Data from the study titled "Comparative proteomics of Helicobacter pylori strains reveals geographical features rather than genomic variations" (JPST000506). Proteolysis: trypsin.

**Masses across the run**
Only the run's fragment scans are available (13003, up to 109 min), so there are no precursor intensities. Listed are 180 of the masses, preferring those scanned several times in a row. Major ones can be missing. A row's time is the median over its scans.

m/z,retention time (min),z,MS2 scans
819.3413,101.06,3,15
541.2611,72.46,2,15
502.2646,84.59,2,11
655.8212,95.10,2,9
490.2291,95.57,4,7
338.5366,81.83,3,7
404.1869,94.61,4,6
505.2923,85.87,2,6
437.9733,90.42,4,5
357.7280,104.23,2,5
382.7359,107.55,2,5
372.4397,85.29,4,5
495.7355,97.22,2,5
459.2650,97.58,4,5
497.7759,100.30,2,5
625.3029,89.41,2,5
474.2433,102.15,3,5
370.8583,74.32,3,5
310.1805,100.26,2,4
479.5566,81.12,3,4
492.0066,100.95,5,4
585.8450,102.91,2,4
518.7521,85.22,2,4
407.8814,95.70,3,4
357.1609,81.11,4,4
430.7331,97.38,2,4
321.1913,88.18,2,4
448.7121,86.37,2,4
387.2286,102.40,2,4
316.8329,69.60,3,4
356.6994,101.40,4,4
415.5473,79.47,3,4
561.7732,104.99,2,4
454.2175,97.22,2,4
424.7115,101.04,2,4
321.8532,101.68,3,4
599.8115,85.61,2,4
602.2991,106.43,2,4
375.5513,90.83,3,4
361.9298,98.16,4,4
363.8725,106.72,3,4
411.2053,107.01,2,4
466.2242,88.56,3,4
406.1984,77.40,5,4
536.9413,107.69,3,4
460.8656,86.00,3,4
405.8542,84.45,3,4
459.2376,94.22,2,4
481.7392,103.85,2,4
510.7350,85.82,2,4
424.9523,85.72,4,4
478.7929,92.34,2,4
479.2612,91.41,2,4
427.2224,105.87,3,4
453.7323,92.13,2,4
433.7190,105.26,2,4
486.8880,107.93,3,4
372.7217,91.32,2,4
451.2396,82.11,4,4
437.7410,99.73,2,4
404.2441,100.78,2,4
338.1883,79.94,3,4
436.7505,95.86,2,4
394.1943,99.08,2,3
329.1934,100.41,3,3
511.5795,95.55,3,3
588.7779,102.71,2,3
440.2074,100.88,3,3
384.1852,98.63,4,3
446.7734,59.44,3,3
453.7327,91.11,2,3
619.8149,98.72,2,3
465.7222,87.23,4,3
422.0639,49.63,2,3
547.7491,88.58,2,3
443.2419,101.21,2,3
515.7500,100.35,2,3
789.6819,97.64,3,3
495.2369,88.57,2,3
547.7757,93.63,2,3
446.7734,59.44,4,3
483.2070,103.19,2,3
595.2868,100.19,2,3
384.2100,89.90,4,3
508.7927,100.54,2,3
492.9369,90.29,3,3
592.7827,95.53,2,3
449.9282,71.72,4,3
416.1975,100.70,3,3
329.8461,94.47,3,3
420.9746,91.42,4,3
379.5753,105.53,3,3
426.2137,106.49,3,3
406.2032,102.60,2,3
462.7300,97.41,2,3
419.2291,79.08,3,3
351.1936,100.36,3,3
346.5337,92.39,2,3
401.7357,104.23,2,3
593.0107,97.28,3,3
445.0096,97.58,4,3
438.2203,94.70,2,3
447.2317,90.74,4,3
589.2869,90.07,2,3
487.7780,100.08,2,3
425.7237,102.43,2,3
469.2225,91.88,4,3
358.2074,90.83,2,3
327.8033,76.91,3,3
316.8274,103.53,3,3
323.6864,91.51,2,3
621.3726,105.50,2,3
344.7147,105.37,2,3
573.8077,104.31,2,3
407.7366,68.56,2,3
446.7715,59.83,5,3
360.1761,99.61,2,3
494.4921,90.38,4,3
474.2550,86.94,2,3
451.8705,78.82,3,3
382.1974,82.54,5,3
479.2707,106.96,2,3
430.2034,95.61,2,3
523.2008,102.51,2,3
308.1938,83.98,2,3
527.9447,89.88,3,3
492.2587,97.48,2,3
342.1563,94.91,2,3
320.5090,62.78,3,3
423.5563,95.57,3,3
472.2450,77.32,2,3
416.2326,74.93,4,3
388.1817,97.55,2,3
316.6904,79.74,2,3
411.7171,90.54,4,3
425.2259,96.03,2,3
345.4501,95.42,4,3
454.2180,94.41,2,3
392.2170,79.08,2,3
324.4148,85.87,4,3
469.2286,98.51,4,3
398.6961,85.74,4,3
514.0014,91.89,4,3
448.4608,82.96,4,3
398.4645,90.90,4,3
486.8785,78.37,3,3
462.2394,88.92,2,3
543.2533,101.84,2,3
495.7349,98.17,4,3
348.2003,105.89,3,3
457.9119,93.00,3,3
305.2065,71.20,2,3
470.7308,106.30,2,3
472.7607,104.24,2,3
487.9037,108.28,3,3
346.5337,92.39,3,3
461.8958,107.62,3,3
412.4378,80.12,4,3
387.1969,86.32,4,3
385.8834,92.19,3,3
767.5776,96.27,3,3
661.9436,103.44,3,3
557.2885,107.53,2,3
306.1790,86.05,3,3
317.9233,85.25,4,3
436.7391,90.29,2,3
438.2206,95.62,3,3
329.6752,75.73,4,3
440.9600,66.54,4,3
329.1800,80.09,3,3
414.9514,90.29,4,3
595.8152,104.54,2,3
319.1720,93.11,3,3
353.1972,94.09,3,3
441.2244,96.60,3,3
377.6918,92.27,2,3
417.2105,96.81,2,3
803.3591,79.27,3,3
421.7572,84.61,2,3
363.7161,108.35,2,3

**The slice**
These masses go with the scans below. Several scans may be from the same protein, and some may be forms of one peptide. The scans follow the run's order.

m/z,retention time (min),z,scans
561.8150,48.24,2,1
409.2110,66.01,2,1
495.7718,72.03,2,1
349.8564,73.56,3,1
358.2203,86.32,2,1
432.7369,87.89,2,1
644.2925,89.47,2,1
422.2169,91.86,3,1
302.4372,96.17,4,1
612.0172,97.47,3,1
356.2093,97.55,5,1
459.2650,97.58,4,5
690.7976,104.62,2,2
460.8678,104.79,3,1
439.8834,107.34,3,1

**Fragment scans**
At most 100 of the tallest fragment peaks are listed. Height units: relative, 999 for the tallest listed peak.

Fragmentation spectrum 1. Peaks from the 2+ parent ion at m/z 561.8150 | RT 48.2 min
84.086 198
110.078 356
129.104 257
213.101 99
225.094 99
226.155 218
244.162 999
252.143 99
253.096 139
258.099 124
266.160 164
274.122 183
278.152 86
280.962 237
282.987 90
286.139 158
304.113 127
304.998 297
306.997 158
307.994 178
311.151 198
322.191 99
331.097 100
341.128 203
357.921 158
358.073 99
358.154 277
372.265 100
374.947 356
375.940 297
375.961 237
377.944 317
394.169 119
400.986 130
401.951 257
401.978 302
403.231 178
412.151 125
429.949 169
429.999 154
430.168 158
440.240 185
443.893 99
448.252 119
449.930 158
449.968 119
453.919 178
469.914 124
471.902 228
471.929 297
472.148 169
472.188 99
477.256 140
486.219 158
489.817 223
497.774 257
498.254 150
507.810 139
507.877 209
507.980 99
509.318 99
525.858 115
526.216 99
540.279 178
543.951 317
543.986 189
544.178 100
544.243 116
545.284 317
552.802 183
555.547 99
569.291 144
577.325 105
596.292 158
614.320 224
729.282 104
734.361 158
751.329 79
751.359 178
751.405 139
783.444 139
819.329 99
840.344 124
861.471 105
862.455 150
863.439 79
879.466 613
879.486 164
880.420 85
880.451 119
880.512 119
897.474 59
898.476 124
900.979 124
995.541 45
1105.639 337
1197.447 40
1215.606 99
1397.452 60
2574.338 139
Matches:
#1 KPNHHHKPK (99%)
Peak identities: 226.155 [b2], 244.162 [y2], 322.191 [b3-H2O], 372.265 [y3], 440.240 [b7++], 477.256 [b4], 486.219 [internal PNHH], 497.774 [y8++], 509.318 [y4], 540.279 [internal HHHK], 552.802 [precursor-H2O++], 614.320 [b5], 734.361 [b6-NH3], 783.444 [y6], 861.471 [b7-H2O], 862.455 [b7-NH3], 879.466 [b7], 880.451 [y7-NH3], 897.474 [y7]

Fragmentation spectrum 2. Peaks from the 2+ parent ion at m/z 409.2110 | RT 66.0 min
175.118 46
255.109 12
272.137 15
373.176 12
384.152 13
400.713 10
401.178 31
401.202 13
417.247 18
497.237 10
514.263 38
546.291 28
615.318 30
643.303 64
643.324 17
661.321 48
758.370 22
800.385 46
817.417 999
Matches:
#1 VGDKNER (95%)
Peak identities: 175.118 [y1], 401.178 [y3-NH3], 497.237 [b5-NH3], 514.263 [b5], 546.291 [y4], 643.303 [b6], 643.324 [y5-H2O], 661.321 [y5]

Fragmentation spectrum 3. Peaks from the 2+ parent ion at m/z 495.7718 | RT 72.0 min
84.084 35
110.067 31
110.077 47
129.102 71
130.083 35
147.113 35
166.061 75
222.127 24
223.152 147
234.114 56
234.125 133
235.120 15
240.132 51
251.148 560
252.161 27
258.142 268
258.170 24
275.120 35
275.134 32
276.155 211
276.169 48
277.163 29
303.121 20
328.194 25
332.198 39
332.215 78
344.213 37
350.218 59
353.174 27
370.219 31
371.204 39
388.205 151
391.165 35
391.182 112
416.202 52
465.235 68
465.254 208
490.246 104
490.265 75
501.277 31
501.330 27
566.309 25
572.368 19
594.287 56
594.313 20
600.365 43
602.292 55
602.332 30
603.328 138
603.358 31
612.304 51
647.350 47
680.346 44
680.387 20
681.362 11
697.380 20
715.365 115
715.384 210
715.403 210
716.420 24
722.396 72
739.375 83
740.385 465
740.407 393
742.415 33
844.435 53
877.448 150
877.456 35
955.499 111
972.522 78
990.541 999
Matches:
#1 LHHLVDEK (99%)
Peak identities: 129.102 [y1-H2O], 147.113 [y1], 223.152 [a2], 251.148 [b2], 258.142 [y2-H2O], 276.155 [y2], 350.218 [internal HLV], 388.205 [b3], 391.182 [y3], 490.246 [y4], 572.368 [a5], 600.365 [b5], 603.328 [y5], 697.380 [b6-H2O], 715.384 [b6], 722.396 [y6-H2O], 740.385 [y6], 844.435 [b7], 877.456 [y7]

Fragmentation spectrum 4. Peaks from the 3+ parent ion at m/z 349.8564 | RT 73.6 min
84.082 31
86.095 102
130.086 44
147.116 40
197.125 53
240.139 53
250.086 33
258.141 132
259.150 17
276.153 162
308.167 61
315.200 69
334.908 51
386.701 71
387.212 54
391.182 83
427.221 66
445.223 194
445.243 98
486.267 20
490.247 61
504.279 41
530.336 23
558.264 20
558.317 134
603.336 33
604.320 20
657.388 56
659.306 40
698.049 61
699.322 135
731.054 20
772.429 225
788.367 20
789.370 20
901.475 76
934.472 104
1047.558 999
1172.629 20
Compared with scan 3, the neutral mass is about 57.02 Da heavier. Recurring here: that scan's y1, y2, y3, y4 and y5. Shifted by that mass: scan 3's b2 to 308.167, b3 to 445.223, b5 to 657.388.
Matches:
#1 [Carbamidomethyl]-LHHLVDEK (55%)
#2 LH[Carbamidomethyl]HLVDEK (20%)
#3 other (25%)
These differ only in where the modification sits.
Peak identities for the leading candidate: 84.082 [imm K-NH3], 86.095 [imm L/I], 130.086 [y1-NH3], 147.116 [y1], 258.141 [y2-H2O], 276.153 [y2], 308.167 [b2], 391.182 [y3], 427.221 [b3-H2O], 445.223 [b3], 490.247 [y4], 558.317 [b4], 603.336 [y5], 657.388 [b5], 1047.558 [precursor]

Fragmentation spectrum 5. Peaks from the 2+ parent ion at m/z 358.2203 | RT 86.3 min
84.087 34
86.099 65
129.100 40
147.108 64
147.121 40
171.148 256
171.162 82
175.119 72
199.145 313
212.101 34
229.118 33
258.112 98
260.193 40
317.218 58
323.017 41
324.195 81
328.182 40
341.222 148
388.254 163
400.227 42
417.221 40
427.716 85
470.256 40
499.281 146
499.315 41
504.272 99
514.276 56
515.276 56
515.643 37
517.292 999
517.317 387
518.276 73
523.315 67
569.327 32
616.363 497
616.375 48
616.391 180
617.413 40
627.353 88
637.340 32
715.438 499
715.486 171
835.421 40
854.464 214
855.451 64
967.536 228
Matches:
#1 VVEAGIK (99%)
Peak identities: 86.099 [imm L/I], 129.100 [y1-H2O], 171.148 [a2], 199.145 [b2], 229.118 [internal VE], 260.193 [y2], 317.218 [y3], 328.182 [b3], 388.254 [y4], 499.281 [y5-H2O], 517.292 [y5], 569.327 [b6], 616.363 [y6]

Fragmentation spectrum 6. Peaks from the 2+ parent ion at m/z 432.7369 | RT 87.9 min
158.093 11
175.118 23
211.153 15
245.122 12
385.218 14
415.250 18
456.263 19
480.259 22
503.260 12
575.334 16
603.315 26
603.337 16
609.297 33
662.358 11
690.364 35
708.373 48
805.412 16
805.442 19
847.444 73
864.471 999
Matches:
#1 RVEAFSR (99%)
Peak identities: 158.093 [y1-NH3], 175.118 [y1], 245.122 [y2-NH3], 385.218 [b3], 456.263 [b4], 480.259 [y4], 575.334 [a5], 603.315 [b5], 609.297 [y5], 662.358 [a6], 690.364 [b6], 708.373 [y6], 864.471 [precursor]

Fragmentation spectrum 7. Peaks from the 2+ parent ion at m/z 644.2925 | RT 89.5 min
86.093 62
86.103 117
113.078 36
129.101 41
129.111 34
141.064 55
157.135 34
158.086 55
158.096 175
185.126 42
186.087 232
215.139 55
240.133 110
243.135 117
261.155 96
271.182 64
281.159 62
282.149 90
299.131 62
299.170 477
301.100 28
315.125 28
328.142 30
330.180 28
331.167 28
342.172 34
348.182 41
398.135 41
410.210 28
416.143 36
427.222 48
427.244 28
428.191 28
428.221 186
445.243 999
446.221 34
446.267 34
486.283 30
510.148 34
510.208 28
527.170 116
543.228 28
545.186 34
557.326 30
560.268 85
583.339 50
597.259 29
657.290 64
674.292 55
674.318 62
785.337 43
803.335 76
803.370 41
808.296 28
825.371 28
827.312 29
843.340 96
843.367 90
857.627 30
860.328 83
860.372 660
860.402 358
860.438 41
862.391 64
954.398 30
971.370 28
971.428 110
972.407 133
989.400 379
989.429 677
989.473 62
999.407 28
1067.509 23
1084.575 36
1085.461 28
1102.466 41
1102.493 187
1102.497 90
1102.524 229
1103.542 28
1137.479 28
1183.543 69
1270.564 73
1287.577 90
Matches:
#1 NALEGENDPSNK (99%)
Peak identities: 129.101 [y1-H2O], 186.087 [b2], 215.139 [internal LE-CO], 243.135 [internal LE], 261.155 [y2], 271.182 [a3], 281.159 [b3-H2O], 282.149 [b3-NH3], 299.170 [b3], 330.180 [y3-H2O], 331.167 [y3-NH3], 348.182 [y3], 410.210 [b4-H2O], 416.143 [internal GEND], 427.222 [y4-H2O], 428.221 [b4], 445.243 [y4], 560.268 [y5], 597.259 [b6-NH3], 657.290 [y6-NH3], 674.318 [y6], 785.337 [y7-H2O], 843.340 [b8], 860.372 [y8], 972.407 [y9-NH3], 989.429 [y9], 1085.461 [y10-NH3], 1102.497 [y10], 1287.577 [precursor]

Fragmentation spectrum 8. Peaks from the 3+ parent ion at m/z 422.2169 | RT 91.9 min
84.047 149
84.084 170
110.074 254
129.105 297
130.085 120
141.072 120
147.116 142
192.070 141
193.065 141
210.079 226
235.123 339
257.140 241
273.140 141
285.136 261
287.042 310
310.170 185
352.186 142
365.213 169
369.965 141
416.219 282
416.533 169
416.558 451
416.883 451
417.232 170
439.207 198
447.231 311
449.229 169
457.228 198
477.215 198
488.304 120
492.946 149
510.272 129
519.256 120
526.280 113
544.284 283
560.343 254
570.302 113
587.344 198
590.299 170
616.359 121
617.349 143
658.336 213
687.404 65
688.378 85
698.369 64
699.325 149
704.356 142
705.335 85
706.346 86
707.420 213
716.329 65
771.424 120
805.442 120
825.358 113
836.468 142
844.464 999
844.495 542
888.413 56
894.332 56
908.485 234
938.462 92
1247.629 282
Matches:
#1 QVEHLNPHYK (99%)
Peak identities: 110.074 [imm H], 129.105 [y1-H2O], 130.085 [y1-NH3], 147.116 [y1], 352.186 [b6-H2O++], 416.219 [precursor-H2O+++], 447.231 [y3], 477.215 [b4-NH3], 519.256 [y8++], 526.280 [y4-H2O], 544.284 [y4], 590.299 [b5-NH3], 658.336 [y5], 704.356 [b6-NH3], 771.424 [y6], 908.485 [y7], 938.462 [b8-NH3]

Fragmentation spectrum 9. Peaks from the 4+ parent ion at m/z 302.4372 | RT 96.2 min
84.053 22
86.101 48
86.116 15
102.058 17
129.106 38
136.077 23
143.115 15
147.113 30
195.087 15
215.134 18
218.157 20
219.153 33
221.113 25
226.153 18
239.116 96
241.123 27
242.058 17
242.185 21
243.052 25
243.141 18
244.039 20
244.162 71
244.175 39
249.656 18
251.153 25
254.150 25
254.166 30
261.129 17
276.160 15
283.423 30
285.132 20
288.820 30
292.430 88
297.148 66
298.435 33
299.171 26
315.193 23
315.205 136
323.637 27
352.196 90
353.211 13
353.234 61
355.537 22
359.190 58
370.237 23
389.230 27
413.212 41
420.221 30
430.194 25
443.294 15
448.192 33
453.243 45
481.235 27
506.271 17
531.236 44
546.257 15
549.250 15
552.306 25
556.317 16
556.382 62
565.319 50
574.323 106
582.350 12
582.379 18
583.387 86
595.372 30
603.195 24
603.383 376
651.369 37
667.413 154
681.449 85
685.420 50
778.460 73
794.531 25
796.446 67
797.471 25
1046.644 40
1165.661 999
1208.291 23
Matches:
#1 VAQNIVH[Carbamidomethyl]KLK (25%)
#2 VAQNIVHK[Carbamidomethyl]LK (10%)
#3 other (65%)
These differ only in where the modification sits.
Peak identities for the leading candidate: 147.113 [y1], 242.185 [y2-H2O], 299.171 [b3], 413.212 [b4], 582.379 [y4], 681.449 [y5], 794.531 [y6]

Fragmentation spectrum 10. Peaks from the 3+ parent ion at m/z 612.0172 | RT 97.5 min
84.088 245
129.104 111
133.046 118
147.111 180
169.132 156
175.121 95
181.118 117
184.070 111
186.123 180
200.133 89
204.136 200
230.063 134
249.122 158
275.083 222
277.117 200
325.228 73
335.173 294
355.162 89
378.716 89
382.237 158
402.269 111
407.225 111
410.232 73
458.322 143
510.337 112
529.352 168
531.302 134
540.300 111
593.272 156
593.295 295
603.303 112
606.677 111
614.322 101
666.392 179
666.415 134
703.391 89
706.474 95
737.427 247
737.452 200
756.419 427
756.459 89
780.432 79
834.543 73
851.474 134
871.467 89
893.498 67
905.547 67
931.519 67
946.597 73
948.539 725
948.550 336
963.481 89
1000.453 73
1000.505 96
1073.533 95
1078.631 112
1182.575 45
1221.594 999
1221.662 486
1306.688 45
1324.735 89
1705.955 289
Matches:
#1 K[Carbamidomethyl]PVKPVKEDPQELAAK (35%)
#2 [Carbamidomethyl]-KPVKPVKEDPQELAAK (30%)
#3 KPVK[Carbamidomethyl]PVKEDPQELAAK (10%)
#4 other (25%)
These differ only in where the modification sits.
Peak identities for the leading candidate: 147.111 [y1], 378.716 [y7++], 382.237 [b3], 402.269 [y4], 510.337 [b4], 531.302 [b9-NH3++], 614.322 [y11++], 706.474 [b6], 756.419 [y7], 834.543 [b7], 871.467 [y8], 1000.505 [y9], 1078.631 [b9], 1306.688 [y12-H2O], 1324.735 [y12]

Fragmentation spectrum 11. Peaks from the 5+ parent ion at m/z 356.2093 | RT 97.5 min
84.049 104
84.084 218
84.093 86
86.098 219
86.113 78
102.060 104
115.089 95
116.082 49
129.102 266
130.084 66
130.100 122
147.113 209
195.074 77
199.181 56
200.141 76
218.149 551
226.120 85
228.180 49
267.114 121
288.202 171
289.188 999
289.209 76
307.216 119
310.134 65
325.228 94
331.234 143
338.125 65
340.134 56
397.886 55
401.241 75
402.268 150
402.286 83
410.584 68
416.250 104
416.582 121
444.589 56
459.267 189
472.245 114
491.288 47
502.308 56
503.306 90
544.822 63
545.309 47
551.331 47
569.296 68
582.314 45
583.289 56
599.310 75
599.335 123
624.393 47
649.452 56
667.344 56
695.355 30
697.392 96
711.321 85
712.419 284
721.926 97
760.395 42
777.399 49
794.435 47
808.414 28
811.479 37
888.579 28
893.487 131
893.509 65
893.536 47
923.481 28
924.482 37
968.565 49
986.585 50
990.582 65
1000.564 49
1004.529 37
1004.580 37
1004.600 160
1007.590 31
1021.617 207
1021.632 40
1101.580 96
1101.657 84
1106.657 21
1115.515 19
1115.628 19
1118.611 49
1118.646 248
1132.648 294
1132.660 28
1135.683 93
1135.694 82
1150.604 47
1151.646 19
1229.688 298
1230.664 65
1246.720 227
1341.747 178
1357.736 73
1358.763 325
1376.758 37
Matches:
#1 KPVKPVKEDPQELAAK (99%)
Peak identities: 86.098 [imm L/I], 129.102 [y1-H2O], 130.084 [y1-NH3], 147.113 [y1], 200.141 [y2-H2O], 218.149 [y2], 289.188 [y3], 307.216 [b3-H2O], 325.228 [b3], 402.268 [y4], 416.250 [b11+++], 416.582 [b11+++ 13C], 472.245 [internal VKED], 502.308 [b9-H2O++], 569.296 [internal PVKED], 649.452 [b6], 888.579 [b8-H2O], 1004.580 [b9-NH3], 1021.617 [b9], 1118.646 [b10], 1229.688 [b11-NH3], 1246.720 [b11], 1357.736 [b12-H2O]

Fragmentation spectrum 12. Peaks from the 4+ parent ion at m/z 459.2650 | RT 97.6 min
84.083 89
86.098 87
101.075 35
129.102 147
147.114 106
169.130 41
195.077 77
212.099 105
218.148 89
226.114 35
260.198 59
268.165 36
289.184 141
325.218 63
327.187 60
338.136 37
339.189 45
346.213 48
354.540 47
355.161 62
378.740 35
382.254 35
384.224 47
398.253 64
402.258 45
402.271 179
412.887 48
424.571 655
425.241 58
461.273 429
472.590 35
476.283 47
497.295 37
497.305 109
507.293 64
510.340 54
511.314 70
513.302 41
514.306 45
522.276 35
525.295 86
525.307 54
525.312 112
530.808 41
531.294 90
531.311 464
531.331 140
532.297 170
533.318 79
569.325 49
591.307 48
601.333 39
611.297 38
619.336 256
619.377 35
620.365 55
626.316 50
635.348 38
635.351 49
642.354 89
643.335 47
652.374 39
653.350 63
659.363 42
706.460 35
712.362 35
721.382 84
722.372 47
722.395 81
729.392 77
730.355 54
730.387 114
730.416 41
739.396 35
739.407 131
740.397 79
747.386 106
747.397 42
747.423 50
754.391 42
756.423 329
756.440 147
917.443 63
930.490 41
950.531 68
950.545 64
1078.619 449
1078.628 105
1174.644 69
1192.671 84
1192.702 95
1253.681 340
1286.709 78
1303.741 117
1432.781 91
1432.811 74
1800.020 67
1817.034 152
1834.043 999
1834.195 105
Matches:
#1 KPVK[Carbamidomethyl]PVKEDPQELAAK (45%)
#2 [Carbamidomethyl]-KPVKPVKEDPQELAAK (20%)
#3 K[Carbamidomethyl]PVKPVKEDPQELAAK (5%)
#4 other (30%)
These differ only in where the modification sits.
Peak identities for the leading candidate: 86.098 [imm L/I], 129.102 [y1-H2O], 147.114 [y1], 218.148 [y2], 289.184 [y3], 325.218 [b3], 355.161 [internal PQE], 402.271 [y4], 510.340 [b4], 513.302 [y5-H2O], 530.808 [b9-H2O++], 531.311 [y5], 569.325 [y15+++], 642.354 [y6-NH3], 652.374 [b11++], 659.363 [y6], 706.460 [b6], 739.396 [y7-NH3], 756.423 [y7], 1078.628 [b9], 1286.709 [b11-NH3], 1303.741 [b11], 1432.781 [b12], 1834.043 [precursor]

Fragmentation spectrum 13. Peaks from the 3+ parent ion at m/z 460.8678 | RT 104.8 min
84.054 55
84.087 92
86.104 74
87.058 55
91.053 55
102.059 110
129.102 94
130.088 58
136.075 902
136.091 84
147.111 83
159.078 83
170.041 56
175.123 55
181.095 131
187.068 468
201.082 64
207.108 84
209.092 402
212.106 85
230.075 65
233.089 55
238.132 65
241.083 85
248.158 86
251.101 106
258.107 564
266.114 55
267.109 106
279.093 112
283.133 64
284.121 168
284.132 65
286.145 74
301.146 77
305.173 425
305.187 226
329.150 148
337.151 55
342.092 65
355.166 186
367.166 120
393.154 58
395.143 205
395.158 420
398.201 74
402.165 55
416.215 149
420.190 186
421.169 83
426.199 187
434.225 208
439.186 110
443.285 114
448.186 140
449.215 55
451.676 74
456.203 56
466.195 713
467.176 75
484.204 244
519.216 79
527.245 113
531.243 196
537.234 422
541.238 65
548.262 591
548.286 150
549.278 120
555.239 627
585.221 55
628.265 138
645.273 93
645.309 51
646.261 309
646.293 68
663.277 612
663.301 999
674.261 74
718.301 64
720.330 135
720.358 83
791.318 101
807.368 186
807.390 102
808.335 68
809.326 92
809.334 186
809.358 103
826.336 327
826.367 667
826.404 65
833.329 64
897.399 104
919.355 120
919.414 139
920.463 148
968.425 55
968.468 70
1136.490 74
Matches:
#1 EPGEAAYDNEGTK (99%)
Peak identities: 129.102 [y1-H2O], 130.088 [y1-NH3], 136.075 [imm Y], 147.111 [y1], 209.092 [b2-H2O], 230.075 [internal DN], 248.158 [y2], 258.107 [internal GEA], 266.114 [b3-H2O], 284.121 [b3], 305.187 [y3], 395.158 [b4-H2O], 416.215 [y4-H2O], 421.169 [internal AAYD], 426.199 [internal PGEAA], 434.225 [y4], 466.195 [b5-H2O], 484.204 [b5], 527.245 [a6], 531.243 [y5-NH3], 537.234 [b6-H2O], 548.262 [y5], 555.239 [b6], 645.273 [y6-H2O], 646.261 [y6-NH3], 663.301 [y6], 718.301 [b7], 808.335 [y7-H2O], 809.334 [y7-NH3], 826.367 [y7], 833.329 [b8], 897.399 [y8], 968.425 [y9], 1136.490 [y11-H2O]

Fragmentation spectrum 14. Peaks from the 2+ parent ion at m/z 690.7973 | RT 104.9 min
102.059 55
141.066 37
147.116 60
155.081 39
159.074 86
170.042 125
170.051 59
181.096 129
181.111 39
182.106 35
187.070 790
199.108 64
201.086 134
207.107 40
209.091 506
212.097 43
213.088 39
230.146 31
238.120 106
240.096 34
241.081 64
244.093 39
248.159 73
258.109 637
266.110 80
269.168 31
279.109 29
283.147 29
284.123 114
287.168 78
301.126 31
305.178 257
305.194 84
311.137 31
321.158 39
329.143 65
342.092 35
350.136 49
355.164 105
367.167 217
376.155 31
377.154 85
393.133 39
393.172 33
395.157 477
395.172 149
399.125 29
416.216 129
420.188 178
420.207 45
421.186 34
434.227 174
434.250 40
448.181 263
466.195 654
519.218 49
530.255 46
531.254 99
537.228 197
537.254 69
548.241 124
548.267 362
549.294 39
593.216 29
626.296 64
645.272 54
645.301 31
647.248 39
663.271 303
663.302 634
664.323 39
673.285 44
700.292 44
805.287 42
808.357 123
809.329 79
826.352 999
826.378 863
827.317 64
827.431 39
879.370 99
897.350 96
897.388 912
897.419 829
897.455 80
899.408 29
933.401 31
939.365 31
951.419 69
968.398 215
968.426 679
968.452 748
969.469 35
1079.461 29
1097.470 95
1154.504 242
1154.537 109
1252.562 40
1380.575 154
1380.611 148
The same neutral mass as scan 13, at another charge and at about the same time. Recurring here: scan 13's y2, y3, y4, y5, y6, y7, y8 and y9.
Matches:
#1 EPGEAAYDNEGTK (99%)
Peak identities: 141.066 [internal GT-H2O], 155.081 [internal PG], 159.074 [internal GT], 187.070 [internal GE], 199.108 [a2], 201.086 [internal EA], 209.091 [b2-H2O], 230.146 [y2-H2O], 240.096 [internal GEA-H2O], 244.093 [internal NE], 248.159 [y2], 258.109 [internal GEA], 266.110 [b3-H2O], 284.123 [b3], 287.168 [y3-H2O], 305.178 [y3], 329.143 [internal GEAA], 350.136 [internal AYD], 395.157 [b4-H2O], 416.216 [y4-H2O], 434.227 [y4], 466.195 [b5-H2O], 530.255 [y5-H2O], 537.228 [b6-H2O], 548.267 [y5], 645.272 [y6-H2O], 663.302 [y6], 700.292 [b7-H2O], 808.357 [y7-H2O], 809.329 [y7-NH3], 826.352 [y7], 879.370 [y8-H2O], 897.388 [y8], 951.419 [y9-NH3], 968.426 [y9], 1079.461 [y10-H2O], 1097.470 [y10], 1154.504 [y11]

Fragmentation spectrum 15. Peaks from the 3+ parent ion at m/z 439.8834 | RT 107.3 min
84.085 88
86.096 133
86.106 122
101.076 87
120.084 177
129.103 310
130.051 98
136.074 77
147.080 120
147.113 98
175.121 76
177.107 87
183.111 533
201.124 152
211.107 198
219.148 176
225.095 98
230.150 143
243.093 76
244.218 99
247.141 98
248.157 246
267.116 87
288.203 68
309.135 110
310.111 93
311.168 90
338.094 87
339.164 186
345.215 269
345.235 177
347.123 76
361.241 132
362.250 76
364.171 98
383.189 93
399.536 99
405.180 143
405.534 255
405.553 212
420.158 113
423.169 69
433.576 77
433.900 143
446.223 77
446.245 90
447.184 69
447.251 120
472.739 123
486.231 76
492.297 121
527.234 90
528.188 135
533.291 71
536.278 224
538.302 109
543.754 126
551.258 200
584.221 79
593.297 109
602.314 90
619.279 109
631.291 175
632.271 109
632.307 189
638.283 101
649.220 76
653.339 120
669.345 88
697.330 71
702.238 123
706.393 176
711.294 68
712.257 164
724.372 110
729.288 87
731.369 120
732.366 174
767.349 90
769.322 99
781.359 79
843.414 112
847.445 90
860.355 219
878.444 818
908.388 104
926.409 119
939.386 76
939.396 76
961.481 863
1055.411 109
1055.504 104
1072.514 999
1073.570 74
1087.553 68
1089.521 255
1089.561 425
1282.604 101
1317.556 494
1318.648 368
Matches:
#1 EVQNH[Carbamidomethyl]YEITK (85%)
#2 other (15%)
Peak identities: 86.096 [imm L/I], 136.074 [imm Y], 147.113 [y1], 201.124 [a2], 211.107 [b2-H2O], 230.150 [y2-H2O], 248.157 [y2], 339.164 [b3-H2O], 361.241 [y3], 527.234 [b8-NH3++], 653.339 [y5], 847.445 [y6], 939.396 [b7-H2O], 961.481 [y7], 1072.514 [y8-NH3], 1089.521 [y8]

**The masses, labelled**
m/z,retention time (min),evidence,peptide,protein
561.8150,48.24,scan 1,KPNHHHKPK,a variant or close relative of rnj
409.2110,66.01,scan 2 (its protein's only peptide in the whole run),VGDKNER,DEAD/DEAH box helicase (A0A4Y4WUD2) (rests on one peptide)
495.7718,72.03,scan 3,LHHLVDEK,rpoBC
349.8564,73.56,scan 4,[Carbamidomethyl]-LHHLVDEK (uncertain),"rpoBC, if the peptide is right"
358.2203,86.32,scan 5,VVEAGIK,rpoBC
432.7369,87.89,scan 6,RVEAFSR,Carboxyl-terminal protease (A0A6F8E842)
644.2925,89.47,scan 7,NALEGENDPSNK,Uncharacterized protein (A0A238GV27)
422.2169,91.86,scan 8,QVEHLNPHYK,rnj
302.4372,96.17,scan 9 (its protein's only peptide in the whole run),VAQNIVH[Carbamidomethyl]KLK (only a guess),"Tumor necrosis factor alpha-inducing protein (A0A1V3BF18), if the peptide is right (rests on one peptide)"
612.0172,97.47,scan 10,K[Carbamidomethyl]PVKPVKEDPQELAAK (only a guess),"Carboxyl-terminal protease (A0A6F8E842), if the peptide is right"
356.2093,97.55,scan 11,KPVKPVKEDPQELAAK,Carboxyl-terminal protease (A0A6F8E842)
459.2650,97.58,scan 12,KPVK[Carbamidomethyl]PVKEDPQELAAK (only a guess),"Carboxyl-terminal protease (A0A6F8E842), if the peptide is right"
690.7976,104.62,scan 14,EPGEAAYDNEGTK,rpoBC
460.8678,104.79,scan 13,EPGEAAYDNEGTK,rpoBC
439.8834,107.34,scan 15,EVQNH[Carbamidomethyl]YEITK,rpoBC

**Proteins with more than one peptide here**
- Scans 1 and 8: 2 peptides of Ribonuclease J (rnj, P56185) or of its close relatives.
- Scans 3, 5, 13, 14 and 15: 4 peptides of Bifunctional DNA-directed RNA polymerase subunit beta-beta' (rpoBC, O25806). These scans cover residues 1034-1043, 1267-1274, 1528-1540 and 2237-2243 of its 2890 residues. Scan 4 may belong here too.
- Scans 6 and 11: 2 peptides of Carboxyl-terminal protease (A0A6F8E842). These scans cover residues 27-49 of its 454 residues. Scans 10 and 12 may belong here too.